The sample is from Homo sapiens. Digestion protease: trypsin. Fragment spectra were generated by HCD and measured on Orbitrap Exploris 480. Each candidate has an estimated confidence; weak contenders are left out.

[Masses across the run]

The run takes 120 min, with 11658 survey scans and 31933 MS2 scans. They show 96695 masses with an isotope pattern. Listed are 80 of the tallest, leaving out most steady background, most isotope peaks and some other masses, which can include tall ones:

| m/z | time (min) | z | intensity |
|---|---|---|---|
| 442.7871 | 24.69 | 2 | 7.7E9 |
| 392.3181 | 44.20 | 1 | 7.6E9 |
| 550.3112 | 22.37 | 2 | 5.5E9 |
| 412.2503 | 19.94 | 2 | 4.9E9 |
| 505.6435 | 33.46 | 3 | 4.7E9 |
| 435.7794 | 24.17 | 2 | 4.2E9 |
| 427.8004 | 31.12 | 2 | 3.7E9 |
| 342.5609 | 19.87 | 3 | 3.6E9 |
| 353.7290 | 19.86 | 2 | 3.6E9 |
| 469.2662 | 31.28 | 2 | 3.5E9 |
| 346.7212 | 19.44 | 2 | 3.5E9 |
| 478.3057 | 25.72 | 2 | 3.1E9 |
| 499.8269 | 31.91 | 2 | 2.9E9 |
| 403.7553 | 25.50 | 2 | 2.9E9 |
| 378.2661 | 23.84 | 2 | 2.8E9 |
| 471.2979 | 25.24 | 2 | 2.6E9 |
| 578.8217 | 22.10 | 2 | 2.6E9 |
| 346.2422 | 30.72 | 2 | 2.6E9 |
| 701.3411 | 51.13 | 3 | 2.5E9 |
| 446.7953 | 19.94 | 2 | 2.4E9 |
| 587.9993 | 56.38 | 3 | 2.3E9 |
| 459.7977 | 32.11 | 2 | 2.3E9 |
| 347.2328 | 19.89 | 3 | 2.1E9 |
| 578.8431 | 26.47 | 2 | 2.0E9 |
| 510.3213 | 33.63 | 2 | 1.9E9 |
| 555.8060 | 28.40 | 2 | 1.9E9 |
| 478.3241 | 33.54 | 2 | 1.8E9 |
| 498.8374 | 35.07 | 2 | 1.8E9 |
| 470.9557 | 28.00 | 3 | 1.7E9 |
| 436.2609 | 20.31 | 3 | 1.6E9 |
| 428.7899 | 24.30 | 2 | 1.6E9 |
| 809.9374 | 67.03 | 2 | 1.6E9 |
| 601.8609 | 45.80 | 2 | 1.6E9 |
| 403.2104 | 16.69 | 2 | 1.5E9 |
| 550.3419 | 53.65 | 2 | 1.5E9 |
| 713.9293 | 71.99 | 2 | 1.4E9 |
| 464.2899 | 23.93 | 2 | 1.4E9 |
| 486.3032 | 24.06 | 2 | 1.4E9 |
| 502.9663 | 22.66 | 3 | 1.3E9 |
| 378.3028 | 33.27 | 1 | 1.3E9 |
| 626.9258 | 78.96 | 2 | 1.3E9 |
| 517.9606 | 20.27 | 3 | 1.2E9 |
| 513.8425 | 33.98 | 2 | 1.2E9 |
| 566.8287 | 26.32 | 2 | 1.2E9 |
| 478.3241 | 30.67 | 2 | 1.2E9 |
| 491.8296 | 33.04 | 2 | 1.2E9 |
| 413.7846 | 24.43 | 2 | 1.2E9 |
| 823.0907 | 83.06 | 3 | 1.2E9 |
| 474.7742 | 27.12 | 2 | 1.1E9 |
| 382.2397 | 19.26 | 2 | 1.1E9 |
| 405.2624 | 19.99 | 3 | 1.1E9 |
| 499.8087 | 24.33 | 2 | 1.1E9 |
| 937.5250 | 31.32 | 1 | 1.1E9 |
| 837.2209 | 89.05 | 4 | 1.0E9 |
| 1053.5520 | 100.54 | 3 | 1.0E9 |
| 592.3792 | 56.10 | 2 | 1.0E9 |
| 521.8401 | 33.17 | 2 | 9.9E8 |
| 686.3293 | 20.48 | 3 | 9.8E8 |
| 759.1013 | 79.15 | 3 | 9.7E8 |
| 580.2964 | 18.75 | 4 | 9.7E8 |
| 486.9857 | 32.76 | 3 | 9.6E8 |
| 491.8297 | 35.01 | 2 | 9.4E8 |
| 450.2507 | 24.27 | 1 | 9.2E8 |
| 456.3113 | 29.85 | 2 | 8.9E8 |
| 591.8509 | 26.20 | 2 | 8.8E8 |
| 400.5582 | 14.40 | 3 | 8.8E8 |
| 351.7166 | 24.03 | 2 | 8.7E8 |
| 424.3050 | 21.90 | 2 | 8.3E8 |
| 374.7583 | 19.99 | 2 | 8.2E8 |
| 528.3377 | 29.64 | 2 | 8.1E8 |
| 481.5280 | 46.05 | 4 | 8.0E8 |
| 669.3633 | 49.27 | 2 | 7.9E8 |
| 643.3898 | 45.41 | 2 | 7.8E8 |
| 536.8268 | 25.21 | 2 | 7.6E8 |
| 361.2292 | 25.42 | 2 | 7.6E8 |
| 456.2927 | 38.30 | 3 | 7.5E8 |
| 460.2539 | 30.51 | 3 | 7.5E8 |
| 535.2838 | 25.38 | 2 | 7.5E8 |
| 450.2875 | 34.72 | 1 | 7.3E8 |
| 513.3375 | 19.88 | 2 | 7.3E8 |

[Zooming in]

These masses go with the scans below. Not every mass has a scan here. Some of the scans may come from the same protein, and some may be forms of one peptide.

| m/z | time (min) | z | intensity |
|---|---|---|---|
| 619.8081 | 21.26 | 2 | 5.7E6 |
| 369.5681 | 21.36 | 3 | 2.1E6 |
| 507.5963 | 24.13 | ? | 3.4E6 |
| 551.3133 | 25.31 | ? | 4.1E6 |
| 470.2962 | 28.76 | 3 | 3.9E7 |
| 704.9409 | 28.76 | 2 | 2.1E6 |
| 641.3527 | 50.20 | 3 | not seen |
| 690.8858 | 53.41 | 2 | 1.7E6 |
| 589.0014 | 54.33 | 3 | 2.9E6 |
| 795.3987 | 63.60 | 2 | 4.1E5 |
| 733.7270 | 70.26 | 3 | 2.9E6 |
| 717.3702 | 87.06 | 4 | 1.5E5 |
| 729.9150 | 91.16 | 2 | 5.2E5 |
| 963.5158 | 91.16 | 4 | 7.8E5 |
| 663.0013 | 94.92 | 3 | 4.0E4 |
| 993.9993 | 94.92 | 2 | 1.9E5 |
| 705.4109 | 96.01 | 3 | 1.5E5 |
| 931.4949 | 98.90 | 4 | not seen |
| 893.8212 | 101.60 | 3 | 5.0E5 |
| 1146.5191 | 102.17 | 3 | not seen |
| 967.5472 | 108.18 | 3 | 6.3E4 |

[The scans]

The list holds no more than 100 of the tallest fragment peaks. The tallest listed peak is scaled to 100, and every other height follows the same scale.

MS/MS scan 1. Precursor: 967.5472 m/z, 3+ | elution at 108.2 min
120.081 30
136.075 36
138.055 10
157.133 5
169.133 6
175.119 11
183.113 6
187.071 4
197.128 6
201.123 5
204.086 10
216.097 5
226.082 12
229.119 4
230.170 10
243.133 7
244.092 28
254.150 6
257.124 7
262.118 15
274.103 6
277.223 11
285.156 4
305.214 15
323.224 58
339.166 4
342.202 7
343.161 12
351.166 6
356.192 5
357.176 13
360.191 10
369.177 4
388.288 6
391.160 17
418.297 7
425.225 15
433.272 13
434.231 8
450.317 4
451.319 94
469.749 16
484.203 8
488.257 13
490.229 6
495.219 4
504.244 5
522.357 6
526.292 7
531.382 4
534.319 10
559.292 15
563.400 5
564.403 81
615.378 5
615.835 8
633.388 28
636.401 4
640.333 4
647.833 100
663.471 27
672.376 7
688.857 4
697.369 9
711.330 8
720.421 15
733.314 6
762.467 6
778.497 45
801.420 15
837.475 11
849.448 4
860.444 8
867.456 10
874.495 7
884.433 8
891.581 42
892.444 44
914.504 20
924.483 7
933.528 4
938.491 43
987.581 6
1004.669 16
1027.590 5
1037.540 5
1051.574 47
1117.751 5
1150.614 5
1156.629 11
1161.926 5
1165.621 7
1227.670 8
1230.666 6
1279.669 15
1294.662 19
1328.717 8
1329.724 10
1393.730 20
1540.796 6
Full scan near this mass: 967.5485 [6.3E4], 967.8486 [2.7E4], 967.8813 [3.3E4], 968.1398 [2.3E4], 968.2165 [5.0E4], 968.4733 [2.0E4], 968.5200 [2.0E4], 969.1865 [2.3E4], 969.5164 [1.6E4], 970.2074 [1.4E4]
Marked peaks: [(451.319, "y1 +K(+304.21)"), (564.403, "y2 +L"), (663.471, "y3 +V"), (778.497, "y4 +D"), (891.581, "y5 +L"), (1004.669, "y6 +I"), (1117.751, "y7 +L"), (433.272, "b1 +(+304.21)-Q"), (534.319, "b2 +T"), (633.388, "b3 +V"), (720.421, "b4 +S"), (867.456, "b5 +M(+15.99)"), (938.491, "b6 +A"), (1051.574, "b7 +I"), (1165.621, "b8 +N"), (1294.662, "b9 +E"), (1393.730, "b10 +V"), (1540.796, "b11 +F"), (615.378, "b3-18"), (849.448, "b5-18"), (874.495, "b6-64"), (987.581, "b7-64"), (1230.666, "b9-64"), (1329.724, "b10-64"), (339.166, "int. INE-18"), (342.202, "int. ILD"), (343.161, "int. NEV"), (357.176, "int. INE"), (391.160, "int. FNE"), (490.229, "int. NEVF"), (504.244, "int. FNEL"), (120.081, "immonium F"), (305.214, "intact tag")]
Proposed sequence: (+304.21)-QTVSM(+15.99)AINEVFNELILDVLK(+304.21) [firm]

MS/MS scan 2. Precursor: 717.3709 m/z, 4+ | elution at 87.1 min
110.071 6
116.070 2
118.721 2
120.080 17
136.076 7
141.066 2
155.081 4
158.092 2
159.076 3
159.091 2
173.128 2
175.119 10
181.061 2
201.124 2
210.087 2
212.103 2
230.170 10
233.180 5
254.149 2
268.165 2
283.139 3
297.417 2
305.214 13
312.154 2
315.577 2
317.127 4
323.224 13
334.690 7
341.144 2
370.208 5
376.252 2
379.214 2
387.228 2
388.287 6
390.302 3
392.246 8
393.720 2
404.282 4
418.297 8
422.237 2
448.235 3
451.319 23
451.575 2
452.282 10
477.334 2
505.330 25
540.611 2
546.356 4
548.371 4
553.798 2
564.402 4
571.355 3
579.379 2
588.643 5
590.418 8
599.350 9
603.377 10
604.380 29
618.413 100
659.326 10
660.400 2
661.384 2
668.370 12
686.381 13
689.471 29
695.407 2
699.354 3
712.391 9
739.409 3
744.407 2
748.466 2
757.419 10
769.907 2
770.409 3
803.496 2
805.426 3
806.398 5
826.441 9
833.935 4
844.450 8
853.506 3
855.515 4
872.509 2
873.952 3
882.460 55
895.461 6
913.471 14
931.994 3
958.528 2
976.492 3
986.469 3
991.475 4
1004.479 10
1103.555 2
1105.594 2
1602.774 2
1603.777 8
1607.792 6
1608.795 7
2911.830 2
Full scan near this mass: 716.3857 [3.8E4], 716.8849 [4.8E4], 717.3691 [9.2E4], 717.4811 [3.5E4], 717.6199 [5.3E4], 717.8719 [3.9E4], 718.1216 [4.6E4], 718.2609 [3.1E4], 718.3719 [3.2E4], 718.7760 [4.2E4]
Marked peaks: [(175.119, "y1 +R"), (448.235, "y3 +LC(+57.02)"), (659.326, "y5 +PN"), (806.398, "y6 +F"), (991.475, "y8 +GQ"), (712.391, "y9(2+) +K(+304.21)"), (769.907, "y10(2+) +D"), (805.426, "y11(2+) +A"), (833.935, "y12(2+) +G"), (882.460, "y13(2+) +P"), (588.643, "y13(3+)"), (931.994, "y14(2+) +V"), (452.282, "b1 +(+304.21)-F"), (599.350, "b2 +F"), (686.381, "b3 +S"), (757.419, "b4 +A"), (844.450, "b5 +S"), (1004.479, "b6 +C(+57.02)"), (1103.555, "b7 +V"), (158.092, "y1-17"), (873.952, "y13-17(2+)"), (668.370, "b3-18"), (739.409, "b4-18"), (826.441, "b5-18"), (986.469, "b6-18"), (571.355, "a2"), (976.492, "a6"), (254.149, "int. VPG"), (341.144, "int. PGAD"), (120.080, "immonium F"), (305.214, "intact tag"), (770.409, "y10(2+) M+1")]
Proposed sequence: (+304.21)-FFSASC(+57.02)VPGADK(+304.21)GQFPNLC(+57.02)R [firm]

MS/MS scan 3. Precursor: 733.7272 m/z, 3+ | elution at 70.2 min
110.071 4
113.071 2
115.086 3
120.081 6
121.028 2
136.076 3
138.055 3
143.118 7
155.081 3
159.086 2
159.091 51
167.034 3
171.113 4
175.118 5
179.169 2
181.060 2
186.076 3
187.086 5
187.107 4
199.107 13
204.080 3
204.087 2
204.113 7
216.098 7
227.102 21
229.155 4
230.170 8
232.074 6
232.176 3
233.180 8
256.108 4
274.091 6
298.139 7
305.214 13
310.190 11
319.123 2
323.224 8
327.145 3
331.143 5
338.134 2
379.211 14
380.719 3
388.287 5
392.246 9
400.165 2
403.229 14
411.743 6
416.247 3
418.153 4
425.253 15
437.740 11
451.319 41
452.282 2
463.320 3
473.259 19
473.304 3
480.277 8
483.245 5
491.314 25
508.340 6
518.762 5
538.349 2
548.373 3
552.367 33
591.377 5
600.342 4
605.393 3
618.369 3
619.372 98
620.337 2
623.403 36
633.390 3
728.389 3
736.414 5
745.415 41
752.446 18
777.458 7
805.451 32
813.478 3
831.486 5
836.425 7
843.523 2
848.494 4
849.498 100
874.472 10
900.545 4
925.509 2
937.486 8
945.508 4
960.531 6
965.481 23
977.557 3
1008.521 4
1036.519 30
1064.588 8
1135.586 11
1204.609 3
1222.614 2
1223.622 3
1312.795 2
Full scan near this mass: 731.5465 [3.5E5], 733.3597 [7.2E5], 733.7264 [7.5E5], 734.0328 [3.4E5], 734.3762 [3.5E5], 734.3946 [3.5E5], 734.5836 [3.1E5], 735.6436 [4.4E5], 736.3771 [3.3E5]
Marked peaks: [(451.319, "y1 +K(+304.21)"), (552.367, "y2 +T"), (623.403, "y3 +A"), (752.446, "y4 +E"), (849.498, "y5 +P"), (425.253, "y5(2+)"), (977.557, "y6 +Q"), (1064.588, "y7 +S"), (392.246, "b1 +(+304.21)-S"), (491.314, "b2 +V"), (619.372, "b3 +Q"), (805.451, "b4 +W"), (965.481, "b5 +C(+57.02)"), (1036.519, "b6 +A"), (1135.586, "b7 +V"), (1222.614, "b8 +S"), (605.393, "y3-18"), (831.486, "y5-18"), (416.247, "y5-18(2+)"), (960.531, "y6-17"), (480.277, "y6-18(2+)"), (473.304, "b2-18"), (1204.609, "b8-18"), (463.320, "a2"), (591.377, "a3"), (777.458, "a4"), (937.486, "a5"), (1008.521, "a6"), (143.118, "int. AV-28"), (171.113, "int. AV"), (187.107, "int. VS"), (199.107, "int. PE-28"), (204.080, "int. C(+57.02)A-28"), (216.098, "int. SQ"), (227.102, "int. PE"), (232.074, "int. C(+57.02)A"), (298.139, "int. PEA"), (331.143, "int. C(+57.02)AV"), (418.153, "int. WC(+57.02)A"), (159.091, "immonium W"), (305.214, "intact tag"), (1223.622, "b8 M+1")]
Proposed sequence: (+304.21)-SVQWC(+57.02)AVSQPEATK(+304.21) [firm]

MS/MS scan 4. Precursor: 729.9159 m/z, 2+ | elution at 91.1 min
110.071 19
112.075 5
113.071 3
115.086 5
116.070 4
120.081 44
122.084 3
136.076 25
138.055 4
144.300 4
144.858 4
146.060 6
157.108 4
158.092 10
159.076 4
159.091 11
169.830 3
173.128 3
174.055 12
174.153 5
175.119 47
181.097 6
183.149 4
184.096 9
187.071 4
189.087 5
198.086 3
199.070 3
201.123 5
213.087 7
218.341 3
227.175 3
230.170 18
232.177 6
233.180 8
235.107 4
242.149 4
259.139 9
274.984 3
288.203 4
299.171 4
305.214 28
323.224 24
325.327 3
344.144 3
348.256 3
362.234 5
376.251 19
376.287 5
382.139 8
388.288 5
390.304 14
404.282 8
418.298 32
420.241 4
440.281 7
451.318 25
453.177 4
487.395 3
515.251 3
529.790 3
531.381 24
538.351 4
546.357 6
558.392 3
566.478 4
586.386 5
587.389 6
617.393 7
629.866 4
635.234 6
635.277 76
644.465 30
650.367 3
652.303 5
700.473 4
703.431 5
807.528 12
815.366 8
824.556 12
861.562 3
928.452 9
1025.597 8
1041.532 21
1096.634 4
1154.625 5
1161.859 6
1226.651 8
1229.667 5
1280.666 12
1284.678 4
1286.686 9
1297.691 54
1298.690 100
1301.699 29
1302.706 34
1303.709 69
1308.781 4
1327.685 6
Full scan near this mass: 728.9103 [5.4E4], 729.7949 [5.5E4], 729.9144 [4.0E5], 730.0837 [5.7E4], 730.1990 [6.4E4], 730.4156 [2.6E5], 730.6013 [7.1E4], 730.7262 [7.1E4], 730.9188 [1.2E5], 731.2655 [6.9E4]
Marked peaks: [(175.119, "y1 +R"), (652.303, "y5"), (815.366, "y6 +Y"), (928.452, "y7 +I"), (1041.532, "y8 +L"), (418.298, "b1 +(+304.21)-L"), (531.381, "b2 +L"), (644.465, "b3 +I"), (807.528, "b4 +Y"), (1025.597, "b5 +W(+31.99)"), (1096.634, "b6 +A"), (157.108, "y1-18"), (158.092, "y1-17"), (259.139, "y2-17"), (635.277, "y5-17"), (390.304, "a1"), (453.177, "int. YW(+31.99)A"), (136.076, "immonium Y"), (159.091, "immonium W"), (305.214, "intact tag")]
Proposed sequence: (+304.21)-LLIYW(+31.99)ASTR [good]

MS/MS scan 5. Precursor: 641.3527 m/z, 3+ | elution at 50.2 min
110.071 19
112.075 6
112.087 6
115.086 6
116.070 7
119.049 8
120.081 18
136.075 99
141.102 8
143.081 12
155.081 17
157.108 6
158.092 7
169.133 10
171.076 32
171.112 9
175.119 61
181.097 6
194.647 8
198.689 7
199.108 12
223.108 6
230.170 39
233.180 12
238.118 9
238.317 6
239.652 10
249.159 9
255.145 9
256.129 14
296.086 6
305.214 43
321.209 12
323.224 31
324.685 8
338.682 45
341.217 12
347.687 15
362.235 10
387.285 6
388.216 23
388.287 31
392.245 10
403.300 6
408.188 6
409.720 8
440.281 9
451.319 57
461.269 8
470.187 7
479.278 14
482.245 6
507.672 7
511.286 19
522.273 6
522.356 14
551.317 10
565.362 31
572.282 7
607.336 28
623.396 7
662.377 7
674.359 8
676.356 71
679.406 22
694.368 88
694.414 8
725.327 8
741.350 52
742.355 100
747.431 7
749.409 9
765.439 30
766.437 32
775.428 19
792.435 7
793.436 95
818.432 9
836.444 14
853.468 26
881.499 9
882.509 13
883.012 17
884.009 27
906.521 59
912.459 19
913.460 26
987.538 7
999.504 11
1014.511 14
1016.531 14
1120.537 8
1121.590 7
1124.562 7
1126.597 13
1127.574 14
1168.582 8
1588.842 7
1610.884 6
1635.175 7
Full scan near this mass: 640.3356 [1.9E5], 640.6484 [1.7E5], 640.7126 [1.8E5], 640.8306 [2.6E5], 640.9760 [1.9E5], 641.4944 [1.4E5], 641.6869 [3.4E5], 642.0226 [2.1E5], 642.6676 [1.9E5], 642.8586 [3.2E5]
Marked peaks: [(451.319, "y1 +K(+304.21)"), (565.362, "y2 +N"), (679.406, "y3 +N"), (766.437, "y4 +S"), (853.468, "y5 +S"), (1016.531, "y6 +Y"), (392.245, "b1 +(+304.21)-S"), (479.278, "b2 +S"), (607.336, "b3 +Q"), (694.368, "b4 +S"), (793.436, "b5 +V"), (906.521, "b6 +L"), (662.377, "y3-17"), (749.409, "y4-17"), (836.444, "y5-17"), (999.504, "y6-17"), (461.269, "b2-18"), (676.356, "b4-18"), (775.428, "b5-18"), (765.439, "a5"), (136.075, "immonium Y"), (305.214, "intact tag")]
Proposed sequence: (+304.21)-SSQSVLYSSNNK(+304.21) [firm]

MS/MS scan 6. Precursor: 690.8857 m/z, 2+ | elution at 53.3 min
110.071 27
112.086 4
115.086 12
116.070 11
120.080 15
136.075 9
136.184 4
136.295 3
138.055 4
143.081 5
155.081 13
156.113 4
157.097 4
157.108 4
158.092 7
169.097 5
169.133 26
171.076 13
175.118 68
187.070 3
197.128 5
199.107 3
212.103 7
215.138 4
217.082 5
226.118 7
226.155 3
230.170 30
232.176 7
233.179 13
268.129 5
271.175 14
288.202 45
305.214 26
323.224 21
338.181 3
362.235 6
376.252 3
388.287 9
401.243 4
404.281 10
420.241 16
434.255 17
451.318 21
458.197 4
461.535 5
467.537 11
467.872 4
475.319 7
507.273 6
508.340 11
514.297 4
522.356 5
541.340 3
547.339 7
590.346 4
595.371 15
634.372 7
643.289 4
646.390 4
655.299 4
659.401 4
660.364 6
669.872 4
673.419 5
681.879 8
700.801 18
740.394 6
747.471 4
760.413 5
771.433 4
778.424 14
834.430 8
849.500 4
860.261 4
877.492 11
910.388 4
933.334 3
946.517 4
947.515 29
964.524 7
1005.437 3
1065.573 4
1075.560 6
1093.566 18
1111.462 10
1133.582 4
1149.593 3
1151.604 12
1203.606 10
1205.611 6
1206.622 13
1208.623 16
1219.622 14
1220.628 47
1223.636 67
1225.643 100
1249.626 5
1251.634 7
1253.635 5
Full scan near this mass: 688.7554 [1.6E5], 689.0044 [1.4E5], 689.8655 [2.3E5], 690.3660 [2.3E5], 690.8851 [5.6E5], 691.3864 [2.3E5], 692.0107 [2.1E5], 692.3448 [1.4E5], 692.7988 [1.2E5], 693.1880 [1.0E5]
Marked peaks: [(175.118, "y1 +R"), (288.202, "y2 +I"), (660.364, "y6"), (834.430, "y8 +SS"), (947.515, "y9 +L"), (434.255, "b1 +(+304.21)-Q(+0.98)"), (547.339, "b2 +L"), (634.372, "b3 +S"), (778.424, "b5 +SG"), (877.492, "b6 +V"), (964.524, "b7 +S"), (1093.566, "b8 +E"), (157.108, "y1-18"), (158.092, "y1-17"), (271.175, "y2-17"), (760.413, "b5-18"), (946.517, "b7-18"), (1075.560, "b8-18"), (849.500, "a6"), (1065.573, "a8"), (681.879, "precursor-18(2+)"), (112.086, "immonium R-17"), (305.214, "intact tag")]
Proposed sequence: (+304.21)-Q(+0.98)LSSGVSEIR [firm]

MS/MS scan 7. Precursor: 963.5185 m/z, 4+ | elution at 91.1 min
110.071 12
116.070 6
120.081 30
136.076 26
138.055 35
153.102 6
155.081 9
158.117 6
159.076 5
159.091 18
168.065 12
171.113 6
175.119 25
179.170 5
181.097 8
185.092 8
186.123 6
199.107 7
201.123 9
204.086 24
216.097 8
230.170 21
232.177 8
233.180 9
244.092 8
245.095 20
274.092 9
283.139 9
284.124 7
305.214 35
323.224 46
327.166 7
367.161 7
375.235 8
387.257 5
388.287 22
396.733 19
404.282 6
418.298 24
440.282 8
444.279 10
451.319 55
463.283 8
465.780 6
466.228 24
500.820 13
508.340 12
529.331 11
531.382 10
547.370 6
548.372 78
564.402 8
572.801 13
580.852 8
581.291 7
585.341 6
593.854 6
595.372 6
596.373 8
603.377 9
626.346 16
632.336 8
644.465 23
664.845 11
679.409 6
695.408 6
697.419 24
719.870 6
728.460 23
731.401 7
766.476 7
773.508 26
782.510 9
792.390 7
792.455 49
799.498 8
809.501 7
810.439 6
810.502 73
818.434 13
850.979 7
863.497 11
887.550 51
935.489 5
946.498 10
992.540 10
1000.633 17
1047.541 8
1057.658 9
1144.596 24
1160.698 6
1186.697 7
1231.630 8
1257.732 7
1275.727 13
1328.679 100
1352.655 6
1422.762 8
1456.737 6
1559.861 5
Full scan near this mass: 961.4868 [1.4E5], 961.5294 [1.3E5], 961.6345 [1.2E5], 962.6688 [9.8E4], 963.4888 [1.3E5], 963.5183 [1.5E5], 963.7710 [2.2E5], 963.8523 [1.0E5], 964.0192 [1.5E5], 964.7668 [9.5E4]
Marked peaks: [(451.319, "y1 +K(+304.21)"), (548.372, "y2 +P"), (695.408, "y3 +M(+15.99)"), (792.455, "y4 +P"), (396.733, "y4(2+)"), (863.497, "y5 +A"), (992.540, "y6 +E"), (596.373, "b2 +K(+304.21)Y"), (697.419, "b3 +T"), (810.502, "b4 +L"), (1160.698, "b8"), (580.852, "b8(2+)"), (1275.727, "b9 +D"), (850.979, "b13(2+)"), (728.460, "y4-64"), (799.498, "y5-64"), (1231.630, "y21-17(2+)"), (679.409, "b3-18"), (782.510, "a4"), (284.124, "int. PEG"), (327.166, "int. PTQ"), (466.228, "int. PPGVD"), (136.076, "immonium Y"), (305.214, "intact tag")]
Proposed sequence: K(+304.21)YTLPPGVDPTQVSSSLSPEGTLTVEAPM(+15.99)PK(+304.21) [good]

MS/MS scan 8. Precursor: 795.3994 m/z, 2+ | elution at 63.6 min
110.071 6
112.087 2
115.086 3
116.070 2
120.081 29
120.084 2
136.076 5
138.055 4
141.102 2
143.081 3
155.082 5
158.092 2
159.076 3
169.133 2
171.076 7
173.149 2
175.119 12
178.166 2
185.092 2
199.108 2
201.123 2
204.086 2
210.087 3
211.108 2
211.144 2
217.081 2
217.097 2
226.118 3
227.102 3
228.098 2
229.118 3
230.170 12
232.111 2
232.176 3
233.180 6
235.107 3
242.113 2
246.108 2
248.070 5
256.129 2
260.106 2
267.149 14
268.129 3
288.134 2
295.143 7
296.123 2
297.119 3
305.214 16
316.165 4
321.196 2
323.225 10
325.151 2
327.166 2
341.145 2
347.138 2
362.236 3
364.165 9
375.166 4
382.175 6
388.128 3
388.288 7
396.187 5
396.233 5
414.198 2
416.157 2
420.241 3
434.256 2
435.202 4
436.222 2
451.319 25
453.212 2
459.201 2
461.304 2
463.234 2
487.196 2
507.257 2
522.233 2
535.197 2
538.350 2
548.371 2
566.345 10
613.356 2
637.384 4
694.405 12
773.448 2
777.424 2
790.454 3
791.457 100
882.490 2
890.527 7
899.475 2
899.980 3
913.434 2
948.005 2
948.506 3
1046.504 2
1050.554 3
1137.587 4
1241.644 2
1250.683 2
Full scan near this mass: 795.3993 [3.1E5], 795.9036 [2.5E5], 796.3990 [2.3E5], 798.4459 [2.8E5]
Marked peaks: [(451.319, "y1 +K(+304.21)"), (566.345, "y2 +D"), (637.384, "y3 +A"), (694.405, "y4 +G"), (791.457, "y5 +P"), (890.527, "y6 +V"), (1050.554, "y7 +C(+57.02)"), (1137.587, "y8 +S"), (295.143, "b2 +FF"), (382.175, "b3 +S"), (453.212, "b4 +A"), (773.448, "y5-18"), (364.165, "b3-18"), (435.202, "b4-18"), (522.233, "b5-18"), (267.149, "a2"), (155.082, "int. PG"), (159.076, "int. SA"), (217.097, "int. FS-18"), (226.118, "int. PGA"), (228.098, "int. SAS-18"), (232.111, "int. C(+57.02)V-28"), (235.107, "int. FS"), (246.108, "int. SAS"), (248.070, "int. SC(+57.02)"), (260.106, "int. C(+57.02)V"), (341.145, "int. PGAD"), (347.138, "int. SC(+57.02)V"), (120.081, "immonium F"), (305.214, "intact tag")]
Proposed sequence: FFSASC(+57.02)VPGADK(+304.21) [firm]

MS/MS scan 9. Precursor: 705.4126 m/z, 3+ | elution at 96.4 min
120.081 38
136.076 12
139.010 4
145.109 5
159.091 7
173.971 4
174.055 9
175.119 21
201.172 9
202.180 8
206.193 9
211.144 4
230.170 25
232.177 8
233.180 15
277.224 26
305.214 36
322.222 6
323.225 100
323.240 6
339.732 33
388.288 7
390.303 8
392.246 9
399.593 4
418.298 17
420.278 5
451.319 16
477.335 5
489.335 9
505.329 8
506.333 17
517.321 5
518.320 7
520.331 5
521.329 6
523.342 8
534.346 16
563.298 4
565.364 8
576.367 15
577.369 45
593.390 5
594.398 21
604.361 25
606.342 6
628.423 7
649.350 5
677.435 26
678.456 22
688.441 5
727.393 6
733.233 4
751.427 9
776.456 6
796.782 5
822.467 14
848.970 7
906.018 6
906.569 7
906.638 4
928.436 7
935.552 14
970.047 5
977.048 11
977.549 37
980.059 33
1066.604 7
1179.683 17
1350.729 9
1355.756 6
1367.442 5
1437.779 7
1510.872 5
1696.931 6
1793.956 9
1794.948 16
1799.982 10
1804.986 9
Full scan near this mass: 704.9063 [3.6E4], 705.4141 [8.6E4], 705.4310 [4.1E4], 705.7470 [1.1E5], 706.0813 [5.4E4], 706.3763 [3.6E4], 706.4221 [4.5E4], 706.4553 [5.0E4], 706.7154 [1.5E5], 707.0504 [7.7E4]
Marked peaks: [(678.456, "y3 +GK(+304.21)R(+14.02)"), (339.732, "y3(2+)"), (906.569, "y5 +LD"), (1066.604, "y6 +C(+57.02)"), (1179.683, "y7 +L"), (1510.872, "y10 +FAL"), (1696.931, "y12 +AD"), (848.970, "y12(2+)"), (418.298, "b1 +(+304.21)-L"), (489.335, "b2 +A"), (604.361, "b3 +D"), (751.427, "b4 +F"), (822.467, "b5 +A"), (935.552, "b6 +L"), (776.456, "y4-17"), (390.303, "a1"), (576.367, "a3"), (120.081, "immonium F"), (305.214, "intact tag")]
Proposed sequence: (+304.21)-LADFALLC(+57.02)LDGK(+304.21)R(+14.02) [speculative]; or (+304.21)-LADFALLC(+57.02)LD(+14.02)GK(+304.21)R [speculative]

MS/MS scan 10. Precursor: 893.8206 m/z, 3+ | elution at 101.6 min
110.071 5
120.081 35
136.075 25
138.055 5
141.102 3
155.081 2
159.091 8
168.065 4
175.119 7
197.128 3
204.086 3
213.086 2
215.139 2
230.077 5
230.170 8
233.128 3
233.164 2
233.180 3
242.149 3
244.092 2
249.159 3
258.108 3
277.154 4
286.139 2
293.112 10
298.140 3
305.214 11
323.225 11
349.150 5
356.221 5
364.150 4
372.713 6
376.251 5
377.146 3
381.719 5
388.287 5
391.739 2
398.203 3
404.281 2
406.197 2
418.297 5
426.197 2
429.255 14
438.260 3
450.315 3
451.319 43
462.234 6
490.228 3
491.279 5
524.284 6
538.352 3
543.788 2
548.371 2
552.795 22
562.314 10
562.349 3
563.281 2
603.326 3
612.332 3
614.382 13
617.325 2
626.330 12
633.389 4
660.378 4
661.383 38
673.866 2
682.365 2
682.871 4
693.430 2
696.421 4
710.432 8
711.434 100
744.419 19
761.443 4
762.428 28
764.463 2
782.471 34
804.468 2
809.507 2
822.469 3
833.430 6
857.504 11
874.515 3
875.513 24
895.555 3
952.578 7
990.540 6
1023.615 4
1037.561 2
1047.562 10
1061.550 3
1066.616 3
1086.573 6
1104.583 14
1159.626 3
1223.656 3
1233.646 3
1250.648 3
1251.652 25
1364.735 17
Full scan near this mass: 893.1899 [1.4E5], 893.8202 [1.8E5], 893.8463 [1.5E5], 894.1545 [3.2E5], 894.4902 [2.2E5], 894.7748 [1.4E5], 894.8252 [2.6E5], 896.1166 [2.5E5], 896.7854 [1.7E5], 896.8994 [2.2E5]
Marked peaks: [(451.319, "y1 +K(+304.21)"), (614.382, "y2 +Y"), (711.434, "y3 +P"), (356.221, "y3(2+)"), (782.471, "y4 +A"), (391.739, "y4(2+)"), (895.555, "y5 +L"), (952.578, "y6 +G"), (1023.615, "y7 +A"), (376.251, "b1 +(+304.21)-A"), (491.279, "b2 +D"), (562.314, "b3 +A"), (661.383, "b4 +V"), (762.428, "b5 +T"), (875.513, "b6 +L"), (990.540, "b7 +D"), (1047.562, "b8 +G"), (1104.583, "b9 +G"), (1251.652, "b10 +F"), (1364.735, "b11 +I"), (764.463, "y4-18"), (744.419, "b5-18"), (857.504, "b6-18"), (1086.573, "b9-18"), (1233.646, "b10-18"), (633.389, "a4"), (1223.656, "a10"), (197.128, "int. TL-18"), (215.139, "int. TL"), (230.077, "int. DGG"), (242.149, "int. AGL"), (249.159, "int. IY-28"), (258.108, "int. EAG"), (277.154, "int. IY"), (286.139, "int. DAV"), (293.112, "int. YE"), (364.150, "int. YEA"), (377.146, "int. DGGF"), (406.197, "int. IYE"), (120.081, "immonium F"), (136.075, "immonium Y"), (305.214, "intact tag")]
Proposed sequence: (+304.21)-ADAVTLDGGFIYEAGLAPYK(+304.21) [firm]

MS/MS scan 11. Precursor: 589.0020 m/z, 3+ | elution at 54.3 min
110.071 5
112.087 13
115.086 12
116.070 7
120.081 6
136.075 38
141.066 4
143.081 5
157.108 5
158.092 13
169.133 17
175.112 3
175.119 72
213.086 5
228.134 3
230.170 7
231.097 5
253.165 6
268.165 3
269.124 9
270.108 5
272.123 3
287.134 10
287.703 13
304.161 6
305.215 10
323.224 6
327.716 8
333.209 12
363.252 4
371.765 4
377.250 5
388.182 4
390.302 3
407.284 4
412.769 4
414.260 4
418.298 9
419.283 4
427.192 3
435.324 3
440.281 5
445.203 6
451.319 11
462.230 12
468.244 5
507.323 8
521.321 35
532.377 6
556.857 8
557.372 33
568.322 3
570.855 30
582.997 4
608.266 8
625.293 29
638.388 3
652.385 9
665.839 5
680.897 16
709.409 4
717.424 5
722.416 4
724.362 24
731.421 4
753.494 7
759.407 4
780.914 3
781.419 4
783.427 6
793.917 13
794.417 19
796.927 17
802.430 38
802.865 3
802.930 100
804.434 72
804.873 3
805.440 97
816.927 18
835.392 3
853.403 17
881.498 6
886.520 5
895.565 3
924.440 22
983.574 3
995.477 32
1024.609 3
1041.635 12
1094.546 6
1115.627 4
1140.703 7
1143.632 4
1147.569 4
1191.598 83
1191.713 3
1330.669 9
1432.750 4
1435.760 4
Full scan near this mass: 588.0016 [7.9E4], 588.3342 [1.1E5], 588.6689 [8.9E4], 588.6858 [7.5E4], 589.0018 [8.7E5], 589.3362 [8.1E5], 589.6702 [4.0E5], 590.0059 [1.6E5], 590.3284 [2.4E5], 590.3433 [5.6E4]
Marked peaks: [(175.119, "y1 +R"), (304.161, "y2 +E"), (462.230, "y4 +GT"), (625.293, "y5 +Y"), (724.362, "y6 +V"), (853.403, "y7 +E"), (924.440, "y8 +A"), (995.477, "y9 +A"), (1094.546, "y10 +V"), (1191.598, "y11 +P"), (418.298, "b1 +(+304.21)-L"), (287.703, "b2(2+) +R"), (1041.635, "b7"), (521.321, "b7(2+)"), (1140.703, "b8 +V"), (570.855, "b8(2+)"), (652.385, "b9(2+) +Y"), (680.897, "b10(2+) +G"), (731.421, "b11(2+) +T"), (157.108, "y1-18"), (158.092, "y1-17"), (287.134, "y2-17"), (388.182, "y3-17"), (445.203, "y4-17"), (608.266, "y5-17"), (835.392, "y7-18"), (1330.669, "y12-17"), (665.839, "y12-17(2+)"), (557.372, "b2-17"), (327.716, "b3-17(2+)"), (753.494, "b4-17"), (377.250, "b4-17(2+)"), (412.769, "b5-17(2+)"), (895.565, "b6-17"), (1024.609, "b7-17"), (722.416, "b11-18(2+)"), (390.302, "a1"), (582.997, "precursor-18(3+)"), (115.086, "int. AA-28"), (143.081, "int. AA"), (213.086, "int. TE-18"), (231.097, "int. TE"), (268.165, "int. PVA"), (272.123, "int. AAE"), (468.244, "int. PVAAE"), (112.087, "immonium R-17"), (136.075, "immonium Y"), (305.215, "intact tag")]
Proposed sequence: (+304.21)-LRPVAAEVYGTER [firm]

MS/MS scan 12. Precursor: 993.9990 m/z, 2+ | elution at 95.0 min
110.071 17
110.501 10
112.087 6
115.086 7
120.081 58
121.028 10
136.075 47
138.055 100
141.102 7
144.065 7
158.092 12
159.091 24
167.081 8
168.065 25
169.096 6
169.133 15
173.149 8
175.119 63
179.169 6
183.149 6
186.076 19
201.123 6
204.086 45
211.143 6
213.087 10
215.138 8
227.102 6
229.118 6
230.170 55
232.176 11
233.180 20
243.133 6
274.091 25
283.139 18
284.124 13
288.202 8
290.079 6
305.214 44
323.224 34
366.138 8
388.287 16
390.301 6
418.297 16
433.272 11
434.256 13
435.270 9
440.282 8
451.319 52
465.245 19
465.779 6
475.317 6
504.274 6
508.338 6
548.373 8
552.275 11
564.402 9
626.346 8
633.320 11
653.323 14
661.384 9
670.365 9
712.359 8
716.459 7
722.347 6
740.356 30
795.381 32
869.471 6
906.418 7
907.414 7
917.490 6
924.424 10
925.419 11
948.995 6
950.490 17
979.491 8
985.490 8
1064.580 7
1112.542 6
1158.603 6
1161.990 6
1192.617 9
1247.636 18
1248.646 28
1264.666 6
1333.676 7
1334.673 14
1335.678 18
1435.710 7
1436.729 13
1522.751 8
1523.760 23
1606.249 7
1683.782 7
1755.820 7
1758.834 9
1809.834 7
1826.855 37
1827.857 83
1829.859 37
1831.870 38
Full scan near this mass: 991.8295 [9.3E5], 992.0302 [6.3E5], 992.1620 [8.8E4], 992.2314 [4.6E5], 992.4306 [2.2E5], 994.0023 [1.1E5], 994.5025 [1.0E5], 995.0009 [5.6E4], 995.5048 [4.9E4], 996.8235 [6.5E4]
Marked peaks: [(175.119, "y1 +R"), (288.202, "y2 +L"), (435.270, "y3 +F"), (795.381, "y6 +AC(+57.02)E"), (924.424, "y7 +E"), (1247.636, "y10 +PLL"), (1334.673, "y11 +S"), (1435.710, "y12 +T"), (1522.751, "y13 +S"), (465.245, "b1 +(+304.21)-C(+57.02)"), (552.275, "b2 +S"), (653.323, "b3 +T"), (740.356, "b4 +S"), (950.490, "b6 +PL"), (1192.617, "b8 +LE"), (158.092, "y1-17"), (906.418, "y7-18"), (722.347, "b4-18"), (712.359, "a4"), (985.490, "precursor-17(2+)"), (112.087, "immonium R-17"), (120.081, "immonium F"), (305.214, "intact tag"), (907.414, "y7-18 M+1"), (925.419, "y7 M+1"), (1248.646, "y10 M+1"), (1335.678, "y11 M+1")]
Proposed sequence: (+304.21)-C(+57.02)STSPLLEAC(+57.02)EFLR [firm]

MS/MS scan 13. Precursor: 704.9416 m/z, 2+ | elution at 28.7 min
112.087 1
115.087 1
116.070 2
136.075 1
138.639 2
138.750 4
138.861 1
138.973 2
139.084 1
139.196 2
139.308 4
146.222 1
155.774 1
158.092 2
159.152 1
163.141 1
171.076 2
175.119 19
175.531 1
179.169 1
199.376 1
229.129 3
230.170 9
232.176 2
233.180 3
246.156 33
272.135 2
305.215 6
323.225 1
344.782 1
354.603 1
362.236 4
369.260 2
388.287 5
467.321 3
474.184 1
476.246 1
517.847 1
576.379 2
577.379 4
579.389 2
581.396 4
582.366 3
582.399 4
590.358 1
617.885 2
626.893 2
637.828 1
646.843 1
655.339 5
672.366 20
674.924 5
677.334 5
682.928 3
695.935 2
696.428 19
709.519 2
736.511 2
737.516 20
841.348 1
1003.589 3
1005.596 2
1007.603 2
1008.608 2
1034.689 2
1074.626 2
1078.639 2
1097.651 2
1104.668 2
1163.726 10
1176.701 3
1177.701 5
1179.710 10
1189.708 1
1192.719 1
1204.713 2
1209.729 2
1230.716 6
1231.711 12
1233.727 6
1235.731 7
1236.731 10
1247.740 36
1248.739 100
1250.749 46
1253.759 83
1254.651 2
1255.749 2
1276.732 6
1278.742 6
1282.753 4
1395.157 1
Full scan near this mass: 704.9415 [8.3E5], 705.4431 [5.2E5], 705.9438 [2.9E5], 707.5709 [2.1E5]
Marked peaks: [(175.119, "y1 +R"), (246.156, "y2 +A"), (476.246, "y4 +TE"), (672.366, "y6 +PV"), (737.516, "b1 +(+304.21)-K(+304.21)"), (1034.689, "b4 +PVT"), (517.847, "b4(2+)"), (1163.726, "b5 +E"), (582.366, "b5(2+)"), (617.885, "b6(2+) +A"), (158.092, "y1-17"), (229.129, "y2-17"), (655.339, "y6-17"), (709.519, "a1"), (695.935, "precursor-18(2+)"), (696.428, "precursor-17(2+)"), (112.087, "immonium R-17"), (305.215, "intact tag")]
Proposed sequence: (+304.21)-K(+304.21)PVTEAR [good]

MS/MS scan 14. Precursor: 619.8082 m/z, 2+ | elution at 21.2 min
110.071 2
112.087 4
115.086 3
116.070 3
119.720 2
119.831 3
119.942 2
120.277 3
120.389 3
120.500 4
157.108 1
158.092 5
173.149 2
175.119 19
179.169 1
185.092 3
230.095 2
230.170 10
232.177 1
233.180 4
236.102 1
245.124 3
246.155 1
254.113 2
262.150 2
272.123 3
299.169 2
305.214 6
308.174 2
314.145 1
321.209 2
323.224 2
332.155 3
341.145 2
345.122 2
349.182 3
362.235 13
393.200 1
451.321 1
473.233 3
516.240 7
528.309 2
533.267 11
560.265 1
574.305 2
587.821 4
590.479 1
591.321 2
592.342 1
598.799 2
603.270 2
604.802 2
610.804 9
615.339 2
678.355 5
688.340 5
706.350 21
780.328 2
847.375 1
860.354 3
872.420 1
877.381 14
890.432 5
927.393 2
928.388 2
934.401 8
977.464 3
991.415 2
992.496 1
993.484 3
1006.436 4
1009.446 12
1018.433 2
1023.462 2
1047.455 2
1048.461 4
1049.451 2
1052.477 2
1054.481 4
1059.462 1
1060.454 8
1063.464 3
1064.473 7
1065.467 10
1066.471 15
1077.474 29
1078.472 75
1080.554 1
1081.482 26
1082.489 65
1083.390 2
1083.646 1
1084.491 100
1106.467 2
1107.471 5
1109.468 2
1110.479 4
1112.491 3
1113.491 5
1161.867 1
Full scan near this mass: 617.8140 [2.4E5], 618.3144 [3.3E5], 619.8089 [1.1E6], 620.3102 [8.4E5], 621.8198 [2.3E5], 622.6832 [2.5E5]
Marked peaks: [(175.119, "y1 +R"), (262.150, "y2 +S"), (349.182, "y3 +S"), (533.267, "y5 +PS"), (780.328, "y7 +C(+57.02)S"), (877.381, "y8 +P"), (362.235, "b1 +(+304.21)-G"), (706.350, "b4 +PC(+57.02)S"), (890.432, "b6 +PS"), (977.464, "b7 +S"), (157.108, "y1-18"), (158.092, "y1-17"), (245.124, "y2-17"), (332.155, "y3-17"), (516.240, "y5-17"), (603.270, "y6-17"), (860.354, "y8-17"), (688.340, "b4-18"), (872.420, "b6-18"), (591.321, "a3"), (678.355, "a4"), (610.804, "precursor-18(2+)"), (112.087, "immonium R-17"), (305.214, "intact tag")]
Proposed sequence: (+304.21)-GPC(+57.02)SPSSSR [firm]

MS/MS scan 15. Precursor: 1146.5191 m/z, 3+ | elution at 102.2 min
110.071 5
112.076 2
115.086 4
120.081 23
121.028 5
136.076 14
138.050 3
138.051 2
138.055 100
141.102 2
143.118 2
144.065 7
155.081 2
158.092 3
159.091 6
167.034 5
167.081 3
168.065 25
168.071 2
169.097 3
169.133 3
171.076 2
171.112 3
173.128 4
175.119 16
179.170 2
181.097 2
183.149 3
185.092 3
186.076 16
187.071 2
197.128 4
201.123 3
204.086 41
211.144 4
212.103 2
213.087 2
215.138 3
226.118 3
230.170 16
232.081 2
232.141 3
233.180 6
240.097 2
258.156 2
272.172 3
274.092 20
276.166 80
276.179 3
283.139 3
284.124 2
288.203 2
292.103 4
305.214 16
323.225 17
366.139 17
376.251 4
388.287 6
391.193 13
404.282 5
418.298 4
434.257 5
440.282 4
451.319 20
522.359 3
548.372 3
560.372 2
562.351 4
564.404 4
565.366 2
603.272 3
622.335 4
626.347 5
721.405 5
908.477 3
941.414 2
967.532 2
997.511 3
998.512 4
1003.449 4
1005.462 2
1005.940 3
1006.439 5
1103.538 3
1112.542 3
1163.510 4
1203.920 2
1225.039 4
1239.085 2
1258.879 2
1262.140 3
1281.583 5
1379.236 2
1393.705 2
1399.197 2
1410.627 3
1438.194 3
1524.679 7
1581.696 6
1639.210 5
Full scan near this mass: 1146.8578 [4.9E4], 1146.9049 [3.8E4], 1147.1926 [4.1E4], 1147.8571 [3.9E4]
Marked peaks: [(175.119, "y1 +R"), (276.166, "y2 +T"), (391.193, "y3 +N(+0.98)"), (603.272, "y5 +PD"), (1281.583, "y10"), (1410.627, "y11 +E"), (941.414, "y15(2+)"), (1005.940, "y16(2+) +E"), (1163.510, "y19(2+) +LSD"), (434.257, "b1 +(+304.21)-E"), (622.335, "b3 +ST"), (721.405, "b4 +V"), (997.511, "b6 +FE"), (1112.542, "b7 +D"), (1225.039, "b18(2+)"), (1581.696, "b24(2+)"), (158.092, "y1-17"), (258.156, "y2-18"), (1005.462, "b15-18(2+)"), (120.081, "immonium F"), (136.076, "immonium Y"), (305.214, "intact tag"), (998.512, "b6 M+1"), (1006.439, "y16(2+) M+1")]
Proposed sequence: (+304.21)-ESTVFEDLSDEAERDEYELLC(+57.02)PDN(+0.98)TR [firm]

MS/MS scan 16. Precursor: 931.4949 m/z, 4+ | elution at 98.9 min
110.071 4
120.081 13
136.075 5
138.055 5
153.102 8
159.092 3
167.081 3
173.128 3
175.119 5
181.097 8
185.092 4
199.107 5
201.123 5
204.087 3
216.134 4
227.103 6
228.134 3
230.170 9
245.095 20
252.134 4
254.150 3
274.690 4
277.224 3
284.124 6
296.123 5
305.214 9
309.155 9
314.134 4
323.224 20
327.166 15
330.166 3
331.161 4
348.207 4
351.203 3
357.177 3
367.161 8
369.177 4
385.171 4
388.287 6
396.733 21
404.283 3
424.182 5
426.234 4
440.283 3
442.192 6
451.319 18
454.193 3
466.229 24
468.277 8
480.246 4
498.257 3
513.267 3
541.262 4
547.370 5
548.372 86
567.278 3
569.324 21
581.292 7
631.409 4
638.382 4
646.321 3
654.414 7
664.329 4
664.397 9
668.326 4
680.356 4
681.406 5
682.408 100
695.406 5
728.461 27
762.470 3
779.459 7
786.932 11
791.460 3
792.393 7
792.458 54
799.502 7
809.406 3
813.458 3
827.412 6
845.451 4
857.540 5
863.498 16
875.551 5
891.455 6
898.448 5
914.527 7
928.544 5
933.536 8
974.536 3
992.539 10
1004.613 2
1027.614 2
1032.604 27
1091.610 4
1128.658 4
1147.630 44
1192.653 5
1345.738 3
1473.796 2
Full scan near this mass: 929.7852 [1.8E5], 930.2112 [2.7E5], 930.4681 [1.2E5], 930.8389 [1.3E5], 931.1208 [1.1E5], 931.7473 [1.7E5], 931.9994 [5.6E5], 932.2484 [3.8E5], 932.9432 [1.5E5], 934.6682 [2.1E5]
Relative to scan 7, the neutral mass is about 128.09 Da lighter. Shared peaks include scan 7's y1, y2, y3, y4, y4(2+), y5 and y6. Moved by the same mass: scan 7's b2 to 468.277 (b1 here), b3 to 569.324 (b2 here), b4 to 682.408 (b3 here), b8 to 1032.604 (b7 here), b9 to 1147.630 (b8 here).
Marked peaks: [(451.319, "y1 +K(+304.21)"), (548.372, "y2 +P"), (274.690, "y2(2+)"), (695.406, "y3 +M(+15.99)"), (348.207, "y3(2+)"), (792.458, "y4 +P"), (396.733, "y4(2+)"), (863.498, "y5 +A"), (992.539, "y6 +E"), (1091.610, "y7 +V"), (1192.653, "y8 +T"), (845.451, "y13(2+)"), (468.277, "b1 +(+304.21)-Y"), (569.324, "b2 +T"), (682.408, "b3 +L"), (779.459, "b4 +P"), (933.536, "b6 +PG"), (1032.604, "b7 +V"), (1147.630, "b8 +D"), (1345.738, "b10 +PT"), (1473.796, "b11 +Q"), (631.409, "y3-64"), (728.461, "y4-64"), (799.502, "y5-64"), (928.544, "y6-64"), (974.536, "y6-18"), (1027.614, "y7-64"), (1128.658, "y8-64"), (813.458, "y13-64(2+)"), (664.397, "b3-18"), (440.283, "a1"), (654.414, "a3"), (1004.613, "a7"), (167.081, "int. SP-18"), (173.128, "int. SL-28"), (181.097, "int. PT-18"), (185.092, "int. SP"), (199.107, "int. PT"), (201.123, "int. SL"), (227.103, "int. PE"), (228.134, "int. QV"), (245.095, "int. PM(+15.99)"), (252.134, "int. PPG"), (254.150, "int. PGV"), (284.124, "int. PEG"), (296.123, "int. DPT-18"), (309.155, "int. PTQ-18"), (314.134, "int. DPT"), (327.166, "int. PTQ"), (330.166, "int. TVE"), (351.203, "int. PPGV"), (369.177, "int. PGVD"), (385.171, "int. PEGT"), (426.234, "int. PTQV"), (442.192, "int. DPTQ"), (466.229, "int. PPGVD"), (498.257, "int. PEGTL"), (513.267, "int. PTQVS"), (567.278, "int. PGVDPT"), (136.075, "immonium Y"), (305.214, "intact tag")]
Proposed sequence: (+304.21)-YTLPPGVDPTQVSSSLSPEGTLTVEAPM(+15.99)PK(+304.21) [firm]

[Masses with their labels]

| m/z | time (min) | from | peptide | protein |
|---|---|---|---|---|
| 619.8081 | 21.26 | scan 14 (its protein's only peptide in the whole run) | (+304.21)-GPC(+57.02)SPSSSR | CDSN, a contaminant (rests on one peptide) |
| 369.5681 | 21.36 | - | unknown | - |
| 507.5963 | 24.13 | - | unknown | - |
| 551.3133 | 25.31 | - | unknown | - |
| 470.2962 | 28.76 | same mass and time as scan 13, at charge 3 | (+304.21)-K(+304.21)PVTEAR | LTF |
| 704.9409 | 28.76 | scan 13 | (+304.21)-K(+304.21)PVTEAR | LTF |
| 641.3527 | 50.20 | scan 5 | (+304.21)-SSQSVLYSSNNK(+304.21) | IGKV4-1 |
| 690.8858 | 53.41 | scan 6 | (+304.21)-Q(+0.98)LSSGVSEIR | HSPB1 |
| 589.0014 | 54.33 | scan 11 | (+304.21)-LRPVAAEVYGTER | LTF |
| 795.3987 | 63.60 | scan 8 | FFSASC(+57.02)VPGADK(+304.21) | LTF |
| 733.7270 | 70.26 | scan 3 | (+304.21)-SVQWC(+57.02)AVSQPEATK(+304.21) | LTF |
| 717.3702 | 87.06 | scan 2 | (+304.21)-FFSASC(+57.02)VPGADK(+304.21)GQFPNLC(+57.02)R | LTF |
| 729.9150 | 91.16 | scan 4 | (+304.21)-LLIYW(+31.99)ASTR | IGKV4-1 |
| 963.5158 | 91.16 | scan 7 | K(+304.21)YTLPPGVDPTQVSSSLSPEGTLTVEAPM(+15.99)PK(+304.21) | HSPB1 |
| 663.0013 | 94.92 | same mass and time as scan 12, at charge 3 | (+304.21)-C(+57.02)STSPLLEAC(+57.02)EFLR | LTF |
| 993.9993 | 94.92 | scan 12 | (+304.21)-C(+57.02)STSPLLEAC(+57.02)EFLR | LTF |
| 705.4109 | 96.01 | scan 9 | (+304.21)-LADFALLC(+57.02)LDGK(+304.21)R(+14.02) (only a guess) | LTF, if the peptide is right |
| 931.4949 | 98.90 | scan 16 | (+304.21)-YTLPPGVDPTQVSSSLSPEGTLTVEAPM(+15.99)PK(+304.21) | HSPB1 |
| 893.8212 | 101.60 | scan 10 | (+304.21)-ADAVTLDGGFIYEAGLAPYK(+304.21) | LTF |
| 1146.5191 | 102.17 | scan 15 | (+304.21)-ESTVFEDLSDEAERDEYELLC(+57.02)PDN(+0.98)TR | LTF |
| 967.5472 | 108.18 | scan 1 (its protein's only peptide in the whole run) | (+304.21)-QTVSM(+15.99)AINEVFNELILDVLK(+304.21) | SWAP70 (rests on one peptide) |

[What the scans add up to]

- Scans 2, 3, 8, 10, 11, 12, 13 and 15: 8 peptides of Lactotransferrin (LTF, P02788). These scans cover residues 24-37, 73-105, 171-190, 230-255, 600-606 and 696-709 of its 710 residues. Scan 9 may belong here too.
- Scans 4 and 5: 2 peptides of Immunoglobulin kappa variable 4-1 (IGKV4-1, P06312). These scans cover residues 45-56 and 72-80 of its 121 residues.
- Scans 6, 7 and 16: 3 peptides of Heat shock protein beta-1 (HSPB1, P04792). These scans cover residues 80-89 and 141-171 of its 205 residues.